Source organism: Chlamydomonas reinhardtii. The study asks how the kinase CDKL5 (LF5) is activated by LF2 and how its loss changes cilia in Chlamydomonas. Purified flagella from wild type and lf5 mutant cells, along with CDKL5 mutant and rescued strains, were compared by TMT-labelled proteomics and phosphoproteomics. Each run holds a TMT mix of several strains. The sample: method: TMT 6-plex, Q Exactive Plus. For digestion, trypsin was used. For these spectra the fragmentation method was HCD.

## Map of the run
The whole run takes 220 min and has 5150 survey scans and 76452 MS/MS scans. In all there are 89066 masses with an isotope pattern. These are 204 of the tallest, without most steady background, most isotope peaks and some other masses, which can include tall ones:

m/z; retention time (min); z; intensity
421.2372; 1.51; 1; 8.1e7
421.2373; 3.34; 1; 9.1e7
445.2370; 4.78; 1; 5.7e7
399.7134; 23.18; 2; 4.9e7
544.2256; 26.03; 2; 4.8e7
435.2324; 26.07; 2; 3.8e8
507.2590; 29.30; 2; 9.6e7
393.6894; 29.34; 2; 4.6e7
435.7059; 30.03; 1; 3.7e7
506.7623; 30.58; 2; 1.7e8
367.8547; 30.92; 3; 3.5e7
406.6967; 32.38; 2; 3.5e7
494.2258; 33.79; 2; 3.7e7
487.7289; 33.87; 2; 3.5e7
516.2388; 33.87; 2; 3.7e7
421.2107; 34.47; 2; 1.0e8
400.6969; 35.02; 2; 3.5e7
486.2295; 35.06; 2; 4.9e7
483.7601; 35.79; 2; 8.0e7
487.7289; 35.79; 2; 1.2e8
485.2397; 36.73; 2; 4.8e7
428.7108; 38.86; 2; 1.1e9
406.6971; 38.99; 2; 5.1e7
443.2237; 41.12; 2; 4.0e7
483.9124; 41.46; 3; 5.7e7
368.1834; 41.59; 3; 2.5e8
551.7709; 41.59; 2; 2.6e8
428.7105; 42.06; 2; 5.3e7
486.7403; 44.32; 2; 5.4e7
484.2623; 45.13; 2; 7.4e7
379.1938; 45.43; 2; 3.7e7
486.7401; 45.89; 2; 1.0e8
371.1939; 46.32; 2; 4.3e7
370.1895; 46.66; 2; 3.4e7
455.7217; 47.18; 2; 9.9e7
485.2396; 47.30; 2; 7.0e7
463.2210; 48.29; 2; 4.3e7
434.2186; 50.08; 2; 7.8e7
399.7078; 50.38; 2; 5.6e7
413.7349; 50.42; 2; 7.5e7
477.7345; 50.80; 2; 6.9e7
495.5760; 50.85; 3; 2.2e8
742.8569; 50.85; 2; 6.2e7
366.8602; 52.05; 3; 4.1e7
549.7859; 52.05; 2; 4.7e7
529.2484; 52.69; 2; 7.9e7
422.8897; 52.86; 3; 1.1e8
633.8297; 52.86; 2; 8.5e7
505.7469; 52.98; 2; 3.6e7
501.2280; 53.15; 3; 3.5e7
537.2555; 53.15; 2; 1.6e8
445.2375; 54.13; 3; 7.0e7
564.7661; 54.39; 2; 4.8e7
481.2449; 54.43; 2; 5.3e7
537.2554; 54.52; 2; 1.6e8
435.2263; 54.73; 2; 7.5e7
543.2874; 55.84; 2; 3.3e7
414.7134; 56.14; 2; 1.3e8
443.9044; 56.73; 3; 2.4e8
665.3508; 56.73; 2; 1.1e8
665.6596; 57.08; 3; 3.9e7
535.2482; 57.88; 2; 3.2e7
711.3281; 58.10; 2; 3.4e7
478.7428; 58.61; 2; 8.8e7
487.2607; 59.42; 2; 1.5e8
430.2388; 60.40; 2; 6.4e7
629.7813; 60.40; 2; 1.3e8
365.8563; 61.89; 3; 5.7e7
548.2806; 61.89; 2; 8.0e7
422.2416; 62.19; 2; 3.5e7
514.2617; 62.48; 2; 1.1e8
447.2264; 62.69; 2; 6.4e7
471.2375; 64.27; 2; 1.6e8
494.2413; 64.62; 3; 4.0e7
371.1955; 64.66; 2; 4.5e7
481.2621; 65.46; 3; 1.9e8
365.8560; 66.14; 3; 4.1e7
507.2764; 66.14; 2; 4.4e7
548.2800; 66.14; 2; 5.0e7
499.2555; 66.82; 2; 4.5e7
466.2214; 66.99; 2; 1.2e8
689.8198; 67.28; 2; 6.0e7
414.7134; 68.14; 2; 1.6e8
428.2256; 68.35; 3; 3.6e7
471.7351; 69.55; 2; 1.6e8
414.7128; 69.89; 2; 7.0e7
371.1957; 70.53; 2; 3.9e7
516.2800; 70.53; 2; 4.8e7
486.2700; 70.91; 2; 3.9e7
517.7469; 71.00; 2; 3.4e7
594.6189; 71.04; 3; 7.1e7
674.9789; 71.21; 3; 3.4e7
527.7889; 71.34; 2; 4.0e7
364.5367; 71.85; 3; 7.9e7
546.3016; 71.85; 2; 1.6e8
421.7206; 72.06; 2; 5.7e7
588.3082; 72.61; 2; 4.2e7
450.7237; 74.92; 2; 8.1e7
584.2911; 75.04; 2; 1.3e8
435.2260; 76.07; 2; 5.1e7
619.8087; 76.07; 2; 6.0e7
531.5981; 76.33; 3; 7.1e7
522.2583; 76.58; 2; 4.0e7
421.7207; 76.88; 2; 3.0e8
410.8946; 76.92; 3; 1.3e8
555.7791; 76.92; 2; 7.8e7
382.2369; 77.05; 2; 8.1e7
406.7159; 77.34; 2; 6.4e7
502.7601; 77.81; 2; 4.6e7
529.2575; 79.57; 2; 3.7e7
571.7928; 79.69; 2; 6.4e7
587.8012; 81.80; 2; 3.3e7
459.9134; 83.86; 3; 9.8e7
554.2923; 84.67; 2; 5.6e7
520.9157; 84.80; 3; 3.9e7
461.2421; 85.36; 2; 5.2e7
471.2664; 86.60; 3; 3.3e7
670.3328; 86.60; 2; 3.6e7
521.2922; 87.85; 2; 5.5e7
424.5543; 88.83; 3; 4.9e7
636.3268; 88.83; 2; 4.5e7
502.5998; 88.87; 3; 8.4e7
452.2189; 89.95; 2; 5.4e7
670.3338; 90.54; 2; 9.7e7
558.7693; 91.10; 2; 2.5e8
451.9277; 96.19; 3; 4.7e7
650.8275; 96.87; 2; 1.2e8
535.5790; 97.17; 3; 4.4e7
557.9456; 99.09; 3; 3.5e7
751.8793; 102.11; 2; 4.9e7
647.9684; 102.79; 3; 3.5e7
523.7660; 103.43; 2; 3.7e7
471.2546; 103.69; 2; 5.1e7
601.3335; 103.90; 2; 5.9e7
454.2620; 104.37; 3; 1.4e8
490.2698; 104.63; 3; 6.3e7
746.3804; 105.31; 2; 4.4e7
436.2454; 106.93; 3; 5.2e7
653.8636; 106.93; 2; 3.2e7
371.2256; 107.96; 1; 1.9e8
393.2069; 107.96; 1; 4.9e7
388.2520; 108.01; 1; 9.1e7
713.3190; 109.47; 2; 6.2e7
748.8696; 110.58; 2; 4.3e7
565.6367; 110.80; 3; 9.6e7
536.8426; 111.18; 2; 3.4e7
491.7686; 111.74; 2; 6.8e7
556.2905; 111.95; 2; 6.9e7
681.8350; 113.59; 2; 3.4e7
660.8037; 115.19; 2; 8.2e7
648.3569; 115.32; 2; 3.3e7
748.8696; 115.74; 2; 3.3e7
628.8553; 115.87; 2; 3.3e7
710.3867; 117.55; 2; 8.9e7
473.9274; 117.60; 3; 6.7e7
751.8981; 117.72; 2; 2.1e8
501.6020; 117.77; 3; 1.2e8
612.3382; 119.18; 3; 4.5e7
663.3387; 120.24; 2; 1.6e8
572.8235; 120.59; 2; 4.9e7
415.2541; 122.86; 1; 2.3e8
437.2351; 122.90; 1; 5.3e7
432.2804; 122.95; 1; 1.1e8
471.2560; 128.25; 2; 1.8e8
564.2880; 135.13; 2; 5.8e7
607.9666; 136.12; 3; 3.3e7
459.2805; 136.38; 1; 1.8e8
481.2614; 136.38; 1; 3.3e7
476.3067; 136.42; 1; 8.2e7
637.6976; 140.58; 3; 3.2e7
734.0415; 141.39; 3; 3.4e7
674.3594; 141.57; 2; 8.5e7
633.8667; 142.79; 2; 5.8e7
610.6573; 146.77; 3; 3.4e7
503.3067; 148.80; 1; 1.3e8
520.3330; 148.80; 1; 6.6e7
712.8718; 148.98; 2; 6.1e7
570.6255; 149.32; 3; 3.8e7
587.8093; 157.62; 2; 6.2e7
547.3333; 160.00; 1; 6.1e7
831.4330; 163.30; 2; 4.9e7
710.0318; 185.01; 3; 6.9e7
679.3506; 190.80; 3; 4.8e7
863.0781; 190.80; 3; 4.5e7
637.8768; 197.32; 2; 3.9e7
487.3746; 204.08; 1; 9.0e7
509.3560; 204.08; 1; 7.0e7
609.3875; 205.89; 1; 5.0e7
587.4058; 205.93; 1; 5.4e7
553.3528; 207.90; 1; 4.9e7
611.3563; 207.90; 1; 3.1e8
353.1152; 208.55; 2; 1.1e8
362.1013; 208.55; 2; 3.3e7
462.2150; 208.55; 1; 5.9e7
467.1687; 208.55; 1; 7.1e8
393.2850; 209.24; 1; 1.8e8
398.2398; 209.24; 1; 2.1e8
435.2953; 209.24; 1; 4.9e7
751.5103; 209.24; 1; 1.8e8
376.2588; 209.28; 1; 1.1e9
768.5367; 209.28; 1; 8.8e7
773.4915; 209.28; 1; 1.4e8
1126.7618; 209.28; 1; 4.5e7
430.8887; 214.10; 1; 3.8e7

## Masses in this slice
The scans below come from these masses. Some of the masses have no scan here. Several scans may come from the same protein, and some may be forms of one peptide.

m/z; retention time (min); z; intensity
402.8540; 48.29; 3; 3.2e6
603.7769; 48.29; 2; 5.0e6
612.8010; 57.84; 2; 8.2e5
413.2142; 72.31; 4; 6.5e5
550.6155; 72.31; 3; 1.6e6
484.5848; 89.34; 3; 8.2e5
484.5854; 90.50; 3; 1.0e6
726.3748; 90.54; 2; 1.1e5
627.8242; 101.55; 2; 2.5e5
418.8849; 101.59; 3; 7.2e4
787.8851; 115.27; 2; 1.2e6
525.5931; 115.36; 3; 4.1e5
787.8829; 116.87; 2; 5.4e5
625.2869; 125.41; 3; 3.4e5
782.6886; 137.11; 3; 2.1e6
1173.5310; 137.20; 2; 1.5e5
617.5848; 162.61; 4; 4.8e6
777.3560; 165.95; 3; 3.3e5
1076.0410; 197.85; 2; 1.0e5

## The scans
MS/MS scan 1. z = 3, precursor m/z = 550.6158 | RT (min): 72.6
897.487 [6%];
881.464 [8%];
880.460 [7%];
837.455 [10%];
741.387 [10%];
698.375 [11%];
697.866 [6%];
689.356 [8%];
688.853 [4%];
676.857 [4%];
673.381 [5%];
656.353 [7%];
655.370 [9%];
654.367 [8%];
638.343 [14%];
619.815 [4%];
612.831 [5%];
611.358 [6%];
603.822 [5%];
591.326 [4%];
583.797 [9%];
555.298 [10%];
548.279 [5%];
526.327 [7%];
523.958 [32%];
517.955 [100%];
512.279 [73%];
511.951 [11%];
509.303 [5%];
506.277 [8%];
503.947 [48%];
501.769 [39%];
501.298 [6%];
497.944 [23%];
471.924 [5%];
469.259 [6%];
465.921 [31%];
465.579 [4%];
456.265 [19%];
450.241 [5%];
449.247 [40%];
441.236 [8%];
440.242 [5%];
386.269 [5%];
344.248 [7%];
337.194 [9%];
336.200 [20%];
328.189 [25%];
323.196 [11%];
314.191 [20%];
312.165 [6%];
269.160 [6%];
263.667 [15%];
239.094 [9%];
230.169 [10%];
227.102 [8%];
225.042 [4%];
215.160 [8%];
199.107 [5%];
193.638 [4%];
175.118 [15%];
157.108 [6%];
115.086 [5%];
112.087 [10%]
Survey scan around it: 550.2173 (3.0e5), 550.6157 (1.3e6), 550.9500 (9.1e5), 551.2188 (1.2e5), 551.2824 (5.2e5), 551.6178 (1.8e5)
Call: (tmt)-RAS(ph)EPEVSRPGR (high, 99%)
From: Uncharacterized protein (CHLRE_01g004200v5, A0A2K3E4Z5)
Annotation: 175.12 y1 | 336.20 y6^2 | 897.49 y8 | 449.25 y8^2 | 386.27 b1 | 193.64 b1^2 | 157.11 y1-18 | 312.17 y3-17 | 555.30 y5-17 | 654.37 y6-17 | 880.46 y8-17 | 440.24 y8-18^2 | 548.28 y10-98^2 | 583.80 y11-98^2 | 526.33 b3-98 | 263.67 b3-98^2 | 655.37 b4-98 | 328.19 b4-98^2 | 881.46 b6-98 | 441.24 b6-98^2 | 517.96 prec-98^3 | 112.09 imm(R-17) | 230.17 whole tag

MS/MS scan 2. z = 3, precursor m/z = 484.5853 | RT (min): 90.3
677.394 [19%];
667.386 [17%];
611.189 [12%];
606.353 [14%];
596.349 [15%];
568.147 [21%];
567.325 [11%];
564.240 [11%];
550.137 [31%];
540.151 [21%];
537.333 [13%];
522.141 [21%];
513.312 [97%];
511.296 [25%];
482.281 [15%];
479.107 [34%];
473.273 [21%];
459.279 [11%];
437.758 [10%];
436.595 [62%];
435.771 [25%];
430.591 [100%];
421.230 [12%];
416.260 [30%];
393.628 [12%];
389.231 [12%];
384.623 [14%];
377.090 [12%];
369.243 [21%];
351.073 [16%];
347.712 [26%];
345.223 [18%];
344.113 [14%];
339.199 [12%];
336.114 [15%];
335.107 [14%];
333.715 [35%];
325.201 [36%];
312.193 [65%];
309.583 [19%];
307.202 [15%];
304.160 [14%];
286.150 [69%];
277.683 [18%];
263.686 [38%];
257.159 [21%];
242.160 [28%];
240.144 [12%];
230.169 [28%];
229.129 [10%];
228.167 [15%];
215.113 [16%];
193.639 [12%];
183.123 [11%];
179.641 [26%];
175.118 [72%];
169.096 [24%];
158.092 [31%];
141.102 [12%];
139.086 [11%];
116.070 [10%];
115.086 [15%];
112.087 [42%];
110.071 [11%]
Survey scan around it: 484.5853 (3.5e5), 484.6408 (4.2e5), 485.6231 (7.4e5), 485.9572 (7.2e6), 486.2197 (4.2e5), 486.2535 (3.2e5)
Call: (tmt)-RPAS(ph)AM(ox)PALGR (high, 99%)
From: Uncharacterized protein (CHLRE_01g004200v5, A0A2K3E4Z5)
Annotation: 175.12 y1 | 345.22 y3 | 416.26 y4 | 513.31 y5 | 257.16 y5^2 | 193.64 b1^2 | 277.68 b3^2 | 158.09 y1-17 | 215.11 y2-17 | 596.35 y6-64 | 667.39 y7-64 | 537.33 b3-17 | 312.19 b4-98^2 | 347.71 b5-98^2 | 421.23 b6-98^2 | 339.20 int PALG | 112.09 imm(R-17) | 230.17 whole tag

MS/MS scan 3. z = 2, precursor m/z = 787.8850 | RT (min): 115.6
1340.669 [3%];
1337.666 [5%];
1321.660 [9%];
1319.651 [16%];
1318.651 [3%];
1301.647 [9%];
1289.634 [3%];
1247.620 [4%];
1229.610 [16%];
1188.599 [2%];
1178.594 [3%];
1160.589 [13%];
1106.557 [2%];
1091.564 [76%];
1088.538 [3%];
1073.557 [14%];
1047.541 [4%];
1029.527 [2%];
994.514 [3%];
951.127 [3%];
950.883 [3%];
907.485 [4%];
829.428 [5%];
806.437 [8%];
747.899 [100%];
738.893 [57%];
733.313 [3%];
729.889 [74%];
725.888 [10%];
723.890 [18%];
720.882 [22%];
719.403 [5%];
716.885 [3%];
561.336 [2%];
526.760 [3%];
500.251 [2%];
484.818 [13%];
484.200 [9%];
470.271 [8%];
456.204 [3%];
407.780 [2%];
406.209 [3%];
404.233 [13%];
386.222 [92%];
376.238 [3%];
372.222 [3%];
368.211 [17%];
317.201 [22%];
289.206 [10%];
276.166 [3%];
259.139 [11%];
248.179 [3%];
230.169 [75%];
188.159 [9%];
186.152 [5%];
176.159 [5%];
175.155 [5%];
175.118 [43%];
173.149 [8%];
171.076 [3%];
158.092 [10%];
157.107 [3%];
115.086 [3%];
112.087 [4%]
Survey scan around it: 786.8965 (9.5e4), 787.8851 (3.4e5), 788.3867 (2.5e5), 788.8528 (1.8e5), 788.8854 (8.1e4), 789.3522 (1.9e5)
Call: (tmt)-SS(ph)PSTSASTALTR (high, 99%)
From: NYN domain-containing protein (CHLRE_12g546950v5, A0A2K3D6G2)
Annotation: 175.12 y1 | 276.17 y2 | 561.34 y5 | 719.40 y7 | 806.44 y8 | 907.49 y9 | 994.51 y10 | 1091.56 y11 | 317.20 b1 | 484.20 b2 | 157.11 y1-18 | 158.09 y1-17 | 259.14 y2-17 | 372.22 y3-17 | 1073.56 y11-18 | 1160.59 y12-98 | 386.22 b2-98 | 829.43 b7-98 | 1088.54 b10-98 | 289.21 a1 | 456.20 a2 | 738.89 prec-98^2 | 112.09 imm(R-17) | 230.17 whole tag

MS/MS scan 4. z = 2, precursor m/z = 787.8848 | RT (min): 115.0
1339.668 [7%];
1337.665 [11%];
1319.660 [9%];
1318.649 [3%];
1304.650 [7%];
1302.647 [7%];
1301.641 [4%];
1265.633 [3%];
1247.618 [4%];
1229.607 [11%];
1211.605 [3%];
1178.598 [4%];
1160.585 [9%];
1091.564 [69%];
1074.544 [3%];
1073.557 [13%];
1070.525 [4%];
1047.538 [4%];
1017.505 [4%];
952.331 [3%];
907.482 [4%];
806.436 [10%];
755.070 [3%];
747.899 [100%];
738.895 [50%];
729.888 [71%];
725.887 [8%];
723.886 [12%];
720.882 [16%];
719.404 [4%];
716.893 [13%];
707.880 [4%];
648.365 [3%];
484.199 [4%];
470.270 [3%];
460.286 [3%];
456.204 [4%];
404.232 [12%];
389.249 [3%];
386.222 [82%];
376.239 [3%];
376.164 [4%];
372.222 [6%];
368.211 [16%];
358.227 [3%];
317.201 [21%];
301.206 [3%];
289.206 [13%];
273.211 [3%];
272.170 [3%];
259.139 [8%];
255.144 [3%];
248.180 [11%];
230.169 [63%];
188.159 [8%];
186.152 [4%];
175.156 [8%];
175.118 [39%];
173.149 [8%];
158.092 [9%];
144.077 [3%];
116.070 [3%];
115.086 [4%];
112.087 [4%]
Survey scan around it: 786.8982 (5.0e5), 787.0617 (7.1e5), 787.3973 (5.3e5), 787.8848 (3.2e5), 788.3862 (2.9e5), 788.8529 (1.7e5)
Same precursor as scan 3. The peaks in common include scan 3's b1, b2, y1, y7, y8, y9 and y11.
Call: (tmt)-SS(ph)PSTSASTALTR (high, 98%)
From: NYN domain-containing protein (CHLRE_12g546950v5, A0A2K3D6G2)
Annotation: 175.12 y1 | 389.25 y3 | 460.29 y4 | 648.37 y6 | 719.40 y7 | 806.44 y8 | 907.48 y9 | 1091.56 y11 | 317.20 b1 | 484.20 b2 | 158.09 y1-17 | 259.14 y2-17 | 372.22 y3-17 | 1073.56 y11-18 | 1074.54 y11-17 | 1160.59 y12-98 | 386.22 b2-98 | 1017.51 b9-98 | 289.21 a1 | 456.20 a2 | 738.90 prec-98^2 | 112.09 imm(R-17) | 230.17 whole tag

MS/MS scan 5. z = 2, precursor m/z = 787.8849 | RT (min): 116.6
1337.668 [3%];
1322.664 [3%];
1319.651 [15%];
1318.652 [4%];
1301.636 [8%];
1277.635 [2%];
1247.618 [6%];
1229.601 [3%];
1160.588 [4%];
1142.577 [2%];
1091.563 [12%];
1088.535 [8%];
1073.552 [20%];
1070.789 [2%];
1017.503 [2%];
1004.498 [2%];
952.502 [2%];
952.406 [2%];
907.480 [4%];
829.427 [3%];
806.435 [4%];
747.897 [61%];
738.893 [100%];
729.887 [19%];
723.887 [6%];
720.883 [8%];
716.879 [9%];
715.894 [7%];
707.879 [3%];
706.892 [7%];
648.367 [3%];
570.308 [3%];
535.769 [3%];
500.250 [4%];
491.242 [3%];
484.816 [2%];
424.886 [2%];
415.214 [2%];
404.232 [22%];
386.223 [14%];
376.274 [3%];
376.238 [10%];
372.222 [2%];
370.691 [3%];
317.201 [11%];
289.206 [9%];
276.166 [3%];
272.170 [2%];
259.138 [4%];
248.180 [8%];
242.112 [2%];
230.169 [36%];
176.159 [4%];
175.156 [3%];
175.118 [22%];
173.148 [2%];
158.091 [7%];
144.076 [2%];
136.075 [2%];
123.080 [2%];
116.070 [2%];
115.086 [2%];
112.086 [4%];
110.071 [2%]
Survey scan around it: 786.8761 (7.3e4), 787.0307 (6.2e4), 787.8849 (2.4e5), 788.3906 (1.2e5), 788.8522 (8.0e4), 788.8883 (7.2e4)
Same precursor as scan 3. The peaks in common include that scan's b1, y1, y2, y8, y9 and y11.
Call: (tmt)-SS(ph)PSTSASTALTR (low, 50%); (tmt)-SSPS(ph)TSASTALTR (low, 45%)
The doubt is over which residue is modified.
From: NYN domain-containing protein (CHLRE_12g546950v5, A0A2K3D6G2)
Annotation for the leading candidate: 175.12 y1 | 276.17 y2 | 648.37 y6 | 806.44 y8 | 907.48 y9 | 1091.56 y11 | 317.20 b1 | 158.09 y1-17 | 259.14 y2-17 | 372.22 y3-17 | 1073.55 y11-18 | 1160.59 y12-98 | 386.22 b2-98 | 570.31 b4-98 | 829.43 b7-98 | 1017.50 b9-98 | 1088.54 b10-98 | 289.21 a1 | 738.89 prec-98^2 | 112.09 imm(R-17) | 230.17 whole tag

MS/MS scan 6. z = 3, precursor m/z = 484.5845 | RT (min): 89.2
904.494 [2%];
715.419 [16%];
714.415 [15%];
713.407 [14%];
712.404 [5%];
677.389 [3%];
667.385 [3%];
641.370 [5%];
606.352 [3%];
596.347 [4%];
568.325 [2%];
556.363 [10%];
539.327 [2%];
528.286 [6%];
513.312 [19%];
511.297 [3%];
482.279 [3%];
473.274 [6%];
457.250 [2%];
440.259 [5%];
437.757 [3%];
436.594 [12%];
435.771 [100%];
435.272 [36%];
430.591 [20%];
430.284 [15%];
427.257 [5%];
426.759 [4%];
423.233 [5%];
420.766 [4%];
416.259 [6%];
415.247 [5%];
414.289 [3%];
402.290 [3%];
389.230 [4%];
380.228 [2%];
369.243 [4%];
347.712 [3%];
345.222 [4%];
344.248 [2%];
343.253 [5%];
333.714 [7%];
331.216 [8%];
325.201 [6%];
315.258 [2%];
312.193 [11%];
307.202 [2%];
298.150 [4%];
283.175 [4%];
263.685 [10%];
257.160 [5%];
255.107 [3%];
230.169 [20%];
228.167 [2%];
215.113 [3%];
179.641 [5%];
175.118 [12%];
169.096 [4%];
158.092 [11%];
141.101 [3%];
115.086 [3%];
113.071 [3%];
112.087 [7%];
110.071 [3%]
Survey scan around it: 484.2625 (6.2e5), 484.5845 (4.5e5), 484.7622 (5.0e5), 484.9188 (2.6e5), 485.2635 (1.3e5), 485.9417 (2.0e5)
Same precursor as scan 2. Shared peaks include scan 2's y1, y3, y4, y5 and y5^2.
Call: (tmt)-RPAS(ph)AM(ox)PALGR (fairly high, 90%)
From: Uncharacterized protein (CHLRE_01g004200v5, A0A2K3E4Z5)
Annotation: 175.12 y1 | 345.22 y3 | 416.26 y4 | 513.31 y5 | 257.16 y5^2 | 158.09 y1-17 | 215.11 y2-17 | 596.35 y6-64 | 667.39 y7-64 | 312.19 b4-98^2 | 347.71 b5-98^2 | 112.09 imm(R-17) | 230.17 whole tag

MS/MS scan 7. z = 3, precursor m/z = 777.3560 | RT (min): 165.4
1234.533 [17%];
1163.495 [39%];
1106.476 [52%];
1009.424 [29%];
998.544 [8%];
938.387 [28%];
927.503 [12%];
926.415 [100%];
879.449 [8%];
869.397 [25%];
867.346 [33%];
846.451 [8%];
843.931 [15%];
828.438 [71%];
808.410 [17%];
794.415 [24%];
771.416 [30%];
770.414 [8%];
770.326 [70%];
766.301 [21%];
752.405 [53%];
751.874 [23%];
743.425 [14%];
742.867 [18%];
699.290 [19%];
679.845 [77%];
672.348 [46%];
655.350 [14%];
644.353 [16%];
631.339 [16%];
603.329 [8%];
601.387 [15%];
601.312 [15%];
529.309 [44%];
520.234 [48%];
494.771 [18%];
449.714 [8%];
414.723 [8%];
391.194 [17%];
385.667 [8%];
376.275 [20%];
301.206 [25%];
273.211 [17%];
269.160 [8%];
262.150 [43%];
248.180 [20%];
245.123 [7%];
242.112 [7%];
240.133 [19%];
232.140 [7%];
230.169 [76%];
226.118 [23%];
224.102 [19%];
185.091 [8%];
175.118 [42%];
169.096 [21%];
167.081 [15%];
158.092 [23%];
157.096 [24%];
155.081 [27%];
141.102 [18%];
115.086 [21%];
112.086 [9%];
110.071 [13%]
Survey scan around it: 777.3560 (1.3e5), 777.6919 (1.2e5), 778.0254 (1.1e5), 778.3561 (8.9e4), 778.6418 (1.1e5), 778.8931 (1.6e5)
Call: (tmt)-ASS(ph)SGAVGVAAGPAATMDEESR (low, 45%); (tmt)-AS(ph)SSGAVGVAAGPAATMDEESR (very low, 35%); (tmt)-ASSS(ph)GAVGVAAGPAATMDEESR (very low, 20%)
The doubt is over which residue is modified.
From: Uncharacterized protein (CHLRE_01g004200v5, A0A2K3E4Z5)
Annotation for the leading candidate: 175.12 y1 | 262.15 y2 | 391.19 y3 | 520.23 y4 | 766.30 y6 | 867.35 y7 | 938.39 y8 | 1009.42 y9 | 1106.48 y10 | 1163.50 y11 | 1234.53 y12 | 301.21 b1 | 699.29 b5 | 770.33 b6 | 869.40 b7 | 926.42 b8 | 158.09 y1-17 | 245.12 y2-17 | 601.31 b5-98 | 672.35 b6-98 | 771.42 b7-98 | 828.44 b8-98 | 927.50 b9-98 | 998.54 b10-98 | 273.21 a1 | 141.10 int PA-28 | 155.08 int GP | 157.10 int VG | 169.10 int PA | 226.12 int AGP | 240.13 int PAA | 112.09 imm(R-17) | 230.17 whole tag

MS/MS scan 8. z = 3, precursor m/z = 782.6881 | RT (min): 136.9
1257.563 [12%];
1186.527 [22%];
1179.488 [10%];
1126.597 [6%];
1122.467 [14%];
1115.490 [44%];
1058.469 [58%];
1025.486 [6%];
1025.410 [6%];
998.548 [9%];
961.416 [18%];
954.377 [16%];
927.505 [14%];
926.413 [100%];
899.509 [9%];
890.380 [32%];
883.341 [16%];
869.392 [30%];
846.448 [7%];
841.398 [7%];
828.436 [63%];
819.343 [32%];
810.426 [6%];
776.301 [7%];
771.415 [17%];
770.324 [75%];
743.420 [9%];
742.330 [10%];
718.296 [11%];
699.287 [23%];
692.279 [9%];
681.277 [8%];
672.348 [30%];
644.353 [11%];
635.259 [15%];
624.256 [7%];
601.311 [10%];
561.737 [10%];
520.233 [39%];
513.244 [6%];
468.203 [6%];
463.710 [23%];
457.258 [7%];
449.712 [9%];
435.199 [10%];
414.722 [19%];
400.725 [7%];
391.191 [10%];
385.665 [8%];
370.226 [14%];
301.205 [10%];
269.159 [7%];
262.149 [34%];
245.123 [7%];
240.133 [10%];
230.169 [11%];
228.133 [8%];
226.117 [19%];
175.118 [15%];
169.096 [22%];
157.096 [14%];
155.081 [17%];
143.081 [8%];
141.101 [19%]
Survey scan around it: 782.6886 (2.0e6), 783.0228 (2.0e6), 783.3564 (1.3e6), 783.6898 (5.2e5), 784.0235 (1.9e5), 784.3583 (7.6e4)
Call: (tmt)-AS(ph)SSGAVGVAAGPAATM(ox)DEESR (fairly high, 95%)
From: Uncharacterized protein (CHLRE_01g004200v5, A0A2K3E4Z5)
Annotation: 175.12 y1 | 262.15 y2 | 391.19 y3 | 520.23 y4 | 635.26 y5 | 883.34 y7 | 954.38 y8 | 1025.41 y9 | 1122.47 y10 | 561.74 y10^2 | 1179.49 y11 | 301.21 b1 | 468.20 b2 | 699.29 b5 | 770.32 b6 | 869.39 b7 | 926.41 b8 | 1025.49 b9 | 245.12 y2-17 | 718.30 y6-64 | 819.34 y7-64 | 890.38 y8-64 | 961.42 y9-64 | 1058.47 y10-64 | 1115.49 y11-64 | 1186.53 y12-64 | 1257.56 y13-64 | 370.23 b2-98 | 457.26 b3-98 | 624.26 b4-18 | 601.31 b5-98 | 681.28 b5-18 | 672.35 b6-98 | 771.42 b7-98 | 828.44 b8-98 | 927.51 b9-98 | 998.55 b10-98 | 1126.60 b12-98 | 742.33 a6 | 841.40 a7 | 141.10 int PA-28 | 143.08 int AA | 155.08 int GP | 157.10 int VG | 169.10 int PA | 226.12 int AGP | 228.13 int GAV | 240.13 int PAA | 230.17 whole tag

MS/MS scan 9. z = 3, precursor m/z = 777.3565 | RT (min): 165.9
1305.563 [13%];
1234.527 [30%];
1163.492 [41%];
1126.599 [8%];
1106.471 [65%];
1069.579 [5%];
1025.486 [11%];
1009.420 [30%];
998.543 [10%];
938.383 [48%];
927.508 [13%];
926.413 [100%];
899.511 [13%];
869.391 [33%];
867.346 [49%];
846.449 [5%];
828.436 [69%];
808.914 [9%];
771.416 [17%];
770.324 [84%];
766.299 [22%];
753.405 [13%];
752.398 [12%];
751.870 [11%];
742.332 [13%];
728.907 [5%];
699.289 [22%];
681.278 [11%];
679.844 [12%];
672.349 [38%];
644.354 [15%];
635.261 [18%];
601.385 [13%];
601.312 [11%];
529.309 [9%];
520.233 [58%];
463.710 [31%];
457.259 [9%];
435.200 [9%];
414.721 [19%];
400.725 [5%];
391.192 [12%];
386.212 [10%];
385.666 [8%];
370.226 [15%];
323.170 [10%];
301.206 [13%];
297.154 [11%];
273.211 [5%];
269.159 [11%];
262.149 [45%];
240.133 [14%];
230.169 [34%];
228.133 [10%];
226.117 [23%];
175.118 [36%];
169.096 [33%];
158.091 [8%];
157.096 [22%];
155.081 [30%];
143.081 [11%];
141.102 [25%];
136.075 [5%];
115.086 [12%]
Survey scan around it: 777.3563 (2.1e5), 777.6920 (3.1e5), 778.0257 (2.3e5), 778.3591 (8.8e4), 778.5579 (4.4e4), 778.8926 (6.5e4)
Against scan 8, this peptide measures about 15.99 Da lighter. Shared peaks include that scan's b7, b8, b9, y1, y2, y3, y4 and y5. Shifted by that mass: that scan's y7 to 867.35, y8 to 938.38, y9 to 1009.42, y10 to 1106.47, y11 to 1163.49.
Call: (tmt)-AS(ph)SSGAVGVAAGPAATMDEESR (medium, 70%); (tmt)-ASS(ph)SGAVGVAAGPAATMDEESR (very low, 25%)
The doubt is over which residue is modified.
From: Uncharacterized protein (CHLRE_01g004200v5, A0A2K3E4Z5)
Annotation for the leading candidate: 175.12 y1 | 262.15 y2 | 391.19 y3 | 520.23 y4 | 635.26 y5 | 766.30 y6 | 867.35 y7 | 938.38 y8 | 1009.42 y9 | 1106.47 y10 | 1163.49 y11 | 1234.53 y12 | 1305.56 y13 | 301.21 b1 | 699.29 b5 | 770.32 b6 | 869.39 b7 | 926.41 b8 | 1025.49 b9 | 158.09 y1-17 | 370.23 b2-98 | 457.26 b3-98 | 601.31 b5-98 | 681.28 b5-18 | 672.35 b6-98 | 771.42 b7-98 | 828.44 b8-98 | 927.51 b9-98 | 998.54 b10-98 | 1069.58 b11-98 | 1126.60 b12-98 | 273.21 a1 | 742.33 a6 | 115.09 int AA-28 | 141.10 int PA-28 | 143.08 int AA | 155.08 int GP | 157.10 int VG | 169.10 int PA | 226.12 int AGP | 228.13 int GAV | 240.13 int PAA | 297.15 int AAGP | 230.17 whole tag

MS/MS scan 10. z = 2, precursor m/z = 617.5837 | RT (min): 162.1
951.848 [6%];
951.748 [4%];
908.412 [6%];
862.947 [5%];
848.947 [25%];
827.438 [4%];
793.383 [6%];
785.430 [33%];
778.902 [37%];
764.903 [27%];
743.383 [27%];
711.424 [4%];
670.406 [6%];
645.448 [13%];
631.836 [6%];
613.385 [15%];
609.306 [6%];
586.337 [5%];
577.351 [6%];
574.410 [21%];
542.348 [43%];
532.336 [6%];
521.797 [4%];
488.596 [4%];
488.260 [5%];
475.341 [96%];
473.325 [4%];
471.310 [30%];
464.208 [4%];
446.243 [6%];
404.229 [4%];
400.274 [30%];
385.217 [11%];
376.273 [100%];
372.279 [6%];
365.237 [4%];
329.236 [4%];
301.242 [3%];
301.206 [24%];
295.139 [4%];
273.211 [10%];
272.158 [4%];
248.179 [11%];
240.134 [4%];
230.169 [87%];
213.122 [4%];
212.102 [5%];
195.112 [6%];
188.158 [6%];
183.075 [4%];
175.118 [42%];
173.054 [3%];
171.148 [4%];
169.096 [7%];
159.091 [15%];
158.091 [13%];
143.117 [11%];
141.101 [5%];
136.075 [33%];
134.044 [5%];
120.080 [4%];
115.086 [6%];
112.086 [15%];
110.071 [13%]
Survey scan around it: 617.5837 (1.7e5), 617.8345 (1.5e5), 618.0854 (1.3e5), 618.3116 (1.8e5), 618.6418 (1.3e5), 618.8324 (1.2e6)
Call: no reliable match

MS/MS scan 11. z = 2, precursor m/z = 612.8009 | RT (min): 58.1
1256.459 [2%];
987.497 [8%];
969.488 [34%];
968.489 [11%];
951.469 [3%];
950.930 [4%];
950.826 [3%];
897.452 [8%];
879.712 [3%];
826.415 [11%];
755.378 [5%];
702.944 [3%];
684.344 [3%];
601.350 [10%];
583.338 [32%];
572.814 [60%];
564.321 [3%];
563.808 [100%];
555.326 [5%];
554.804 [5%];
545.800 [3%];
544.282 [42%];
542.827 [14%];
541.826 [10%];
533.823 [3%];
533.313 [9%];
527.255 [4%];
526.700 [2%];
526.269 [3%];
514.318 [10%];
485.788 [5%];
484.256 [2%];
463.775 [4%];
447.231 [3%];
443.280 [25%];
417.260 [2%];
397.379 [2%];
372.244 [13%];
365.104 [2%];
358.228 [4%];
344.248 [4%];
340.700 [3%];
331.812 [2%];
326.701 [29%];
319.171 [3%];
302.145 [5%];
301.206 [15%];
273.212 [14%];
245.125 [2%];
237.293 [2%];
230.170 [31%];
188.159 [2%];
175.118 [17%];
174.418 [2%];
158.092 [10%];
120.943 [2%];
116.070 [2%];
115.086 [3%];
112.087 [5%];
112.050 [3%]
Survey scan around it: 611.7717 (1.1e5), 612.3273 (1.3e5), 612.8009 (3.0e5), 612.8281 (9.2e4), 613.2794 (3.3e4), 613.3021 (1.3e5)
Call: (tmt)-AAAAS(ph)PQGSR (high, 99%)
From: DUF4042 domain-containing protein (CHLRE_03g166600v5, A0A2K3DWR4)
Annotation: 175.12 y1 | 319.17 y3 | 447.23 y4 | 544.28 y5 | 301.21 b1 | 372.24 b2 | 443.28 b3 | 514.32 b4 | 158.09 y1-17 | 245.13 y2-17 | 302.15 y3-17 | 526.27 y5-18 | 527.26 y5-17 | 684.34 y7-98 | 755.38 y8-98 | 826.42 y9-98 | 583.34 b5-98 | 273.21 a1 | 344.25 a2 | 563.81 prec-98^2 | 112.09 imm(R-17) | 230.17 whole tag

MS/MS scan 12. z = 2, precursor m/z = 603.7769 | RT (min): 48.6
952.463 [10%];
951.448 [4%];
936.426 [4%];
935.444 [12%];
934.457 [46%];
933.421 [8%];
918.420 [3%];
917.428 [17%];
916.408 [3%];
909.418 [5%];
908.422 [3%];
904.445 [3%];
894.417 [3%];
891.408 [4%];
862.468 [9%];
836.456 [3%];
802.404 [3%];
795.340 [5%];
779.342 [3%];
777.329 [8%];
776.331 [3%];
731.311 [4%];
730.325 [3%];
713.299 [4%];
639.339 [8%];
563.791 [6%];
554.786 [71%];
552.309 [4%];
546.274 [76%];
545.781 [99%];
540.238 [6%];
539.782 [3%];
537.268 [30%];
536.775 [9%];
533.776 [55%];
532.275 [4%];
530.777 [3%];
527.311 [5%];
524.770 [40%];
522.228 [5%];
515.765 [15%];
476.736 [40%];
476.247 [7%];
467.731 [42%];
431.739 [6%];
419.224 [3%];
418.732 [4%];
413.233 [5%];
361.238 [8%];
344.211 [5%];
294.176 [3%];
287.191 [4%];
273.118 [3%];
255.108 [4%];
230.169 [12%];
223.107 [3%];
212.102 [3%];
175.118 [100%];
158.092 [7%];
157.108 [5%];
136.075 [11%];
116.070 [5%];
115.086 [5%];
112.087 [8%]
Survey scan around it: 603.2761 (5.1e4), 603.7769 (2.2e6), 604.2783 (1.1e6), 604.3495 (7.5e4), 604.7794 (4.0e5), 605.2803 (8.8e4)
Call: (tmt)-GGS(ph)RSYDR (low, 40%); (tmt)-GGSRS(ph)YDR (very low, 20%)
The doubt is over which residue is modified.
From: Uncharacterized protein (CHLRE_01g004200v5, A0A2K3E4Z5), if the peptide is right
Annotation for the leading candidate: 175.12 y1 | 540.24 y4 | 287.19 b1 | 344.21 b2 | 157.11 y1-18 | 158.09 y1-17 | 273.12 y2-17 | 522.23 y4-18 | 413.23 b3-98 | 934.46 b7-98 | 467.73 b7-98^2 | 554.79 prec-98^2 | 112.09 imm(R-17) | 136.08 imm(Y) | 230.17 whole tag

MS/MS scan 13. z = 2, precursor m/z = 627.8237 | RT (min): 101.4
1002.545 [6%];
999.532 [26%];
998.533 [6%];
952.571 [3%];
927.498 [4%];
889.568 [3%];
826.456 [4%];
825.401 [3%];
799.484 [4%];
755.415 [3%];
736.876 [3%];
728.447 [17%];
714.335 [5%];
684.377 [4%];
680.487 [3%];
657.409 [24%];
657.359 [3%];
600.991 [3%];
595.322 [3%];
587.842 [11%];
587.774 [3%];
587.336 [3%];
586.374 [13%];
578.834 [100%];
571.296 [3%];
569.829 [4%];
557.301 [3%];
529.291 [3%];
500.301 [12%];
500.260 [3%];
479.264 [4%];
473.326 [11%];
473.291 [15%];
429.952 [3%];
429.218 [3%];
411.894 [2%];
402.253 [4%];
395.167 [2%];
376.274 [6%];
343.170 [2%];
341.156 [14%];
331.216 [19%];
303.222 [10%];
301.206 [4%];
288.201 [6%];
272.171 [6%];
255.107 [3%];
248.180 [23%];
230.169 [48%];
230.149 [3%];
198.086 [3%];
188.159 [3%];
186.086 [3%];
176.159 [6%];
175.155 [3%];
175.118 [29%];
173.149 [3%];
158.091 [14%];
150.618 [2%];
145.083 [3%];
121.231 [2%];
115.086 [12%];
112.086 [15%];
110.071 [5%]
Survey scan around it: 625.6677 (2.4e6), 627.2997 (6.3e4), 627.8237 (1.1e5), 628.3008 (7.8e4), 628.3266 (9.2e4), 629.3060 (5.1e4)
Call: (tmt)-TAALAAANS(ph)R (high, 99%)
From: Uncharacterized protein (CHLRE_01g004200v5, A0A2K3E4Z5)
Annotation: 175.12 y1 | 331.22 b1 | 402.25 b2 | 473.29 b3 | 586.37 b4 | 657.41 b5 | 728.45 b6 | 799.48 b7 | 158.09 y1-17 | 429.22 y4-98 | 500.26 y5-98 | 571.30 y6-98 | 684.38 y7-98 | 755.42 y8-98 | 826.46 y9-98 | 303.22 a1 | 578.83 prec-98^2 | 186.09 int AN | 112.09 imm(R-17) | 230.17 whole tag

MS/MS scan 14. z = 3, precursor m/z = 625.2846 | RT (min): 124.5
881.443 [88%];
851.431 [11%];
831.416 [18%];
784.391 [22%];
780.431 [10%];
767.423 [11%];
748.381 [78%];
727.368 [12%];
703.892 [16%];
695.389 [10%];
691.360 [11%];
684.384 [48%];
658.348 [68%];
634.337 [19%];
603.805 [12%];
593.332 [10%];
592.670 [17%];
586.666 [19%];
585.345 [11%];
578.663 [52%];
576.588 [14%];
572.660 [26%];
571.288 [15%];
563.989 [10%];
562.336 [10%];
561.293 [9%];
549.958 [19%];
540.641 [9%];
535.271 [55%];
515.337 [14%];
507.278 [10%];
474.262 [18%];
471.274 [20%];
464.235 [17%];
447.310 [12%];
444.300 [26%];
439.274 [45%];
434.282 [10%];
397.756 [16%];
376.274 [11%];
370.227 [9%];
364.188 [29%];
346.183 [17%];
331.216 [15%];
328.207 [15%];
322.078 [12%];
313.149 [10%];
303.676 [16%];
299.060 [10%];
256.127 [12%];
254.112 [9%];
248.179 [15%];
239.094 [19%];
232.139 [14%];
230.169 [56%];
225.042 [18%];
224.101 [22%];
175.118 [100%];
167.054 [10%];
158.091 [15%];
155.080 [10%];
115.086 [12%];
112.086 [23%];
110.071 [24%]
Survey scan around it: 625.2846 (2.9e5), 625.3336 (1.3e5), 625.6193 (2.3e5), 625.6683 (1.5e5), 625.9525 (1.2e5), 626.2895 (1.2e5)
Call: (tmt)-SM(ox)AVGGM(ox)PGS(ph)PSGLER (high, 99%)
From: Uncharacterized protein (CHLRE_01g004200v5, A0A2K3E4Z5)
Annotation: 175.12 y1 | 474.26 y4 | 561.29 y5 | 658.35 y6 | 464.24 b2 | 535.27 b3 | 634.34 b4 | 691.36 b5 | 748.38 b6 | 158.09 y1-17 | 727.37 y7-98 | 364.19 y7-98^2 | 784.39 y8-98 | 881.44 y9-98 | 471.27 b3-64 | 684.38 b6-64 | 831.42 b7-64 | 507.28 a3 | 322.08 int PGS(ph) | 112.09 imm(R-17) | 230.17 whole tag

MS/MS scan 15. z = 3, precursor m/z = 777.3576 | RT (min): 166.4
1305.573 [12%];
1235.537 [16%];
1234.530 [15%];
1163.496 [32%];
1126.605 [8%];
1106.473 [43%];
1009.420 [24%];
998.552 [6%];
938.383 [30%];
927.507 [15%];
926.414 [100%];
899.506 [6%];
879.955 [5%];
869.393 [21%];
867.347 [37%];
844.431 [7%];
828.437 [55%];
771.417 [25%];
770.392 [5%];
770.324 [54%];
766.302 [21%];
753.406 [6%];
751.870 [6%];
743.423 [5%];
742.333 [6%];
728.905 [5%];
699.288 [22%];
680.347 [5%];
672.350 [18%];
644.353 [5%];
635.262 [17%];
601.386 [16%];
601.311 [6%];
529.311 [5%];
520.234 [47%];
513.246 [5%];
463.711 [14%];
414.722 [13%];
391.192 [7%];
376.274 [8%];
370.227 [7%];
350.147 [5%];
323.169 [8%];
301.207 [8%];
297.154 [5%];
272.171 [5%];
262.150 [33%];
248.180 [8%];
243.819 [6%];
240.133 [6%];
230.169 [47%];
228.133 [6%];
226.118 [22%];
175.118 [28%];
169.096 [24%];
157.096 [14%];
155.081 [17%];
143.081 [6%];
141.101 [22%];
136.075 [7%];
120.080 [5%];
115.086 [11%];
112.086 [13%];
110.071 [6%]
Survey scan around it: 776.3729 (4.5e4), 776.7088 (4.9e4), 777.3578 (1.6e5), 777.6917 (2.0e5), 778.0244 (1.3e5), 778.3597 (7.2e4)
Relative to scan 8, the neutral mass is about 15.99 Da lighter. Shared peaks include scan 8's b6, b7, b8, y1, y2, y3, y4 and y5. Moved by the same mass: scan 8's y7 to 867.35, y8 to 938.38, y9 to 1009.42, y10 to 1106.47, y11 to 1163.50.
Call: (tmt)-AS(ph)SSGAVGVAAGPAATMDEESR (low, 60%); (tmt)-ASS(ph)SGAVGVAAGPAATMDEESR (very low, 25%); (tmt)-ASSS(ph)GAVGVAAGPAATMDEESR (very low, 10%)
The doubt is over which residue is modified.
From: Uncharacterized protein (CHLRE_01g004200v5, A0A2K3E4Z5)
Annotation for the leading candidate: 175.12 y1 | 262.15 y2 | 391.19 y3 | 520.23 y4 | 635.26 y5 | 766.30 y6 | 867.35 y7 | 938.38 y8 | 1009.42 y9 | 1106.47 y10 | 1163.50 y11 | 1234.53 y12 | 1305.57 y13 | 301.21 b1 | 699.29 b5 | 770.32 b6 | 869.39 b7 | 926.41 b8 | 370.23 b2-98 | 601.31 b5-98 | 672.35 b6-98 | 771.42 b7-98 | 828.44 b8-98 | 927.51 b9-98 | 998.55 b10-98 | 1126.61 b12-98 | 742.33 a6 | 115.09 int AA-28 | 141.10 int PA-28 | 143.08 int AA | 155.08 int GP | 157.10 int VG | 169.10 int PA | 226.12 int AGP | 228.13 int GAV | 240.13 int PAA | 297.15 int AAGP | 112.09 imm(R-17) | 230.17 whole tag | 1235.54 y12 isotope

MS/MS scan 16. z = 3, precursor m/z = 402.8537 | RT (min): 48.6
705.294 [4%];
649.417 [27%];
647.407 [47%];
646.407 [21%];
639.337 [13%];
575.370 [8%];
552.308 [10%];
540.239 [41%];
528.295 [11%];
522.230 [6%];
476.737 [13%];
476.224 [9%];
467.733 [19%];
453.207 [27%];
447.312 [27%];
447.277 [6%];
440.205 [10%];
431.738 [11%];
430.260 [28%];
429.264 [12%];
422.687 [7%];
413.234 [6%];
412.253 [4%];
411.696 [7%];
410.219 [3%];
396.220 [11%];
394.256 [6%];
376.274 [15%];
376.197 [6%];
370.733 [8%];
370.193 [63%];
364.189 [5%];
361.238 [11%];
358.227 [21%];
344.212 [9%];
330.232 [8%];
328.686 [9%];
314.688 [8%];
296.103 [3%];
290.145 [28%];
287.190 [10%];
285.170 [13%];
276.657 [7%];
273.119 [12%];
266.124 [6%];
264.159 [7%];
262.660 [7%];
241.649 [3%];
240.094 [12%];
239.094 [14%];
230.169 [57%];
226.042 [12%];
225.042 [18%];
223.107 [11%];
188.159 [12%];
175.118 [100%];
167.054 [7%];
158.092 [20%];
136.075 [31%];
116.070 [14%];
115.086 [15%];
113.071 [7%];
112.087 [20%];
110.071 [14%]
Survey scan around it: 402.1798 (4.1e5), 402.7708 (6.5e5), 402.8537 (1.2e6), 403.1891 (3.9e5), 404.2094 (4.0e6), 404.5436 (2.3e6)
Call: (tmt)-GGS(ph)RSYDR (high, 98%)
From: Uncharacterized protein (CHLRE_01g004200v5, A0A2K3E4Z5)
Annotation: 175.12 y1 | 290.15 y2 | 453.21 y3 | 540.24 y4 | 287.19 b1 | 344.21 b2 | 158.09 y1-17 | 273.12 y2-17 | 522.23 y4-18 | 411.70 y7-98^2 | 413.23 b3-98 | 285.17 b4-98^2 | 328.69 b5-98^2 | 410.22 b6-98^2 | 467.73 b7-98^2 | 370.19 prec-98^3 | 112.09 imm(R-17) | 136.08 imm(Y) | 230.17 whole tag

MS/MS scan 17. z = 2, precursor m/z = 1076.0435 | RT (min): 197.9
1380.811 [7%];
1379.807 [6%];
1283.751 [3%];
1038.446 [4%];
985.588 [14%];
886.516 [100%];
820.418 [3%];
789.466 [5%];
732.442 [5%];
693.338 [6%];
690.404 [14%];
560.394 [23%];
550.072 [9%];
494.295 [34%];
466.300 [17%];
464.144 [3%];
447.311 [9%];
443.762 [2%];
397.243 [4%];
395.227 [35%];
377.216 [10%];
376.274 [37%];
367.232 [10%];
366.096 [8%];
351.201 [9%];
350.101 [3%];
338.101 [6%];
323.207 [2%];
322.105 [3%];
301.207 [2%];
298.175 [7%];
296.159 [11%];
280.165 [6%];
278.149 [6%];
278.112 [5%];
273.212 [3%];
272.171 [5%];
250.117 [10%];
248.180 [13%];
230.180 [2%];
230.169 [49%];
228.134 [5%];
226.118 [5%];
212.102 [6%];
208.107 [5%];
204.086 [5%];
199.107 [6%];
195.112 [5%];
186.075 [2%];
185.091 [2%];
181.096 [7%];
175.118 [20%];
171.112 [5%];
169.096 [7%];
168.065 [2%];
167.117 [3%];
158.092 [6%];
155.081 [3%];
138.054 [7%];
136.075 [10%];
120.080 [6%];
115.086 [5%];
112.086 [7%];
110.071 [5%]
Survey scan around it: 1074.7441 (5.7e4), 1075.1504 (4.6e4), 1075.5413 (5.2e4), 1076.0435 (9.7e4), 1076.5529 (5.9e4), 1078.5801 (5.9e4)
Call: none found

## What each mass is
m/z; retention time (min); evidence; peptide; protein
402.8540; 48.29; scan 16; (tmt)-GGS(ph)RSYDR; Uncharacterized protein (A0A2K3E4Z5)
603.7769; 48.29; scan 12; (tmt)-GGS(ph)RSYDR (only a guess); Uncharacterized protein (A0A2K3E4Z5), if the peptide is right
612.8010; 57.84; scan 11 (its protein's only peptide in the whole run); (tmt)-AAAAS(ph)PQGSR; DUF4042 domain-containing protein (A0A2K3DWR4) (rests on one peptide)
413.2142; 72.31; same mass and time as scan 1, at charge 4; (tmt)-RAS(ph)EPEVSRPGR; Uncharacterized protein (A0A2K3E4Z5)
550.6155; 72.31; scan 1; (tmt)-RAS(ph)EPEVSRPGR; Uncharacterized protein (A0A2K3E4Z5)
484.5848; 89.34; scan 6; (tmt)-RPAS(ph)AM(ox)PALGR; Uncharacterized protein (A0A2K3E4Z5)
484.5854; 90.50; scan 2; (tmt)-RPAS(ph)AM(ox)PALGR; Uncharacterized protein (A0A2K3E4Z5)
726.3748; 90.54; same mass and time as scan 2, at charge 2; (tmt)-RPAS(ph)AM(ox)PALGR; Uncharacterized protein (A0A2K3E4Z5)
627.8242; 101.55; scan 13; (tmt)-TAALAAANS(ph)R; Uncharacterized protein (A0A2K3E4Z5)
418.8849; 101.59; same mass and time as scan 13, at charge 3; (tmt)-TAALAAANS(ph)R; Uncharacterized protein (A0A2K3E4Z5)
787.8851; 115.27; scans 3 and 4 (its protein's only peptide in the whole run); (tmt)-SS(ph)PSTSASTALTR; NYN domain-containing protein (A0A2K3D6G2) (rests on one peptide)
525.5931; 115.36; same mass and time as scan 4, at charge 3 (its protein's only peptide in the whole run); (tmt)-SS(ph)PSTSASTALTR; NYN domain-containing protein (A0A2K3D6G2) (rests on one peptide)
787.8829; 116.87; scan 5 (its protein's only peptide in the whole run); (tmt)-SS(ph)PSTSASTALTR (site uncertain); NYN domain-containing protein (A0A2K3D6G2) (rests on one peptide)
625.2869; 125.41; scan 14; (tmt)-SM(ox)AVGGM(ox)PGS(ph)PSGLER; Uncharacterized protein (A0A2K3E4Z5)
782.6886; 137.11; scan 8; (tmt)-AS(ph)SSGAVGVAAGPAATM(ox)DEESR; Uncharacterized protein (A0A2K3E4Z5)
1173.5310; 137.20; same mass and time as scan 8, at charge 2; (tmt)-AS(ph)SSGAVGVAAGPAATM(ox)DEESR; Uncharacterized protein (A0A2K3E4Z5)
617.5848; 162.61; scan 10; unknown; -
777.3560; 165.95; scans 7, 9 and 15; (tmt)-AS(ph)SSGAVGVAAGPAATMDEESR (site uncertain); Uncharacterized protein (A0A2K3E4Z5)
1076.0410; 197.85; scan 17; unknown; -

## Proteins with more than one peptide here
- Scans 1, 2, 6, 7, 8, 9, 13, 14, 15 and 16: 6 peptides of Uncharacterized protein (CHLRE_01g004200v5, A0A2K3E4Z5). These scans cover residues 3-14, 102-111, 125-146, 280-290 and 808-831 of its 1031 residues. Scan 12 may belong here too.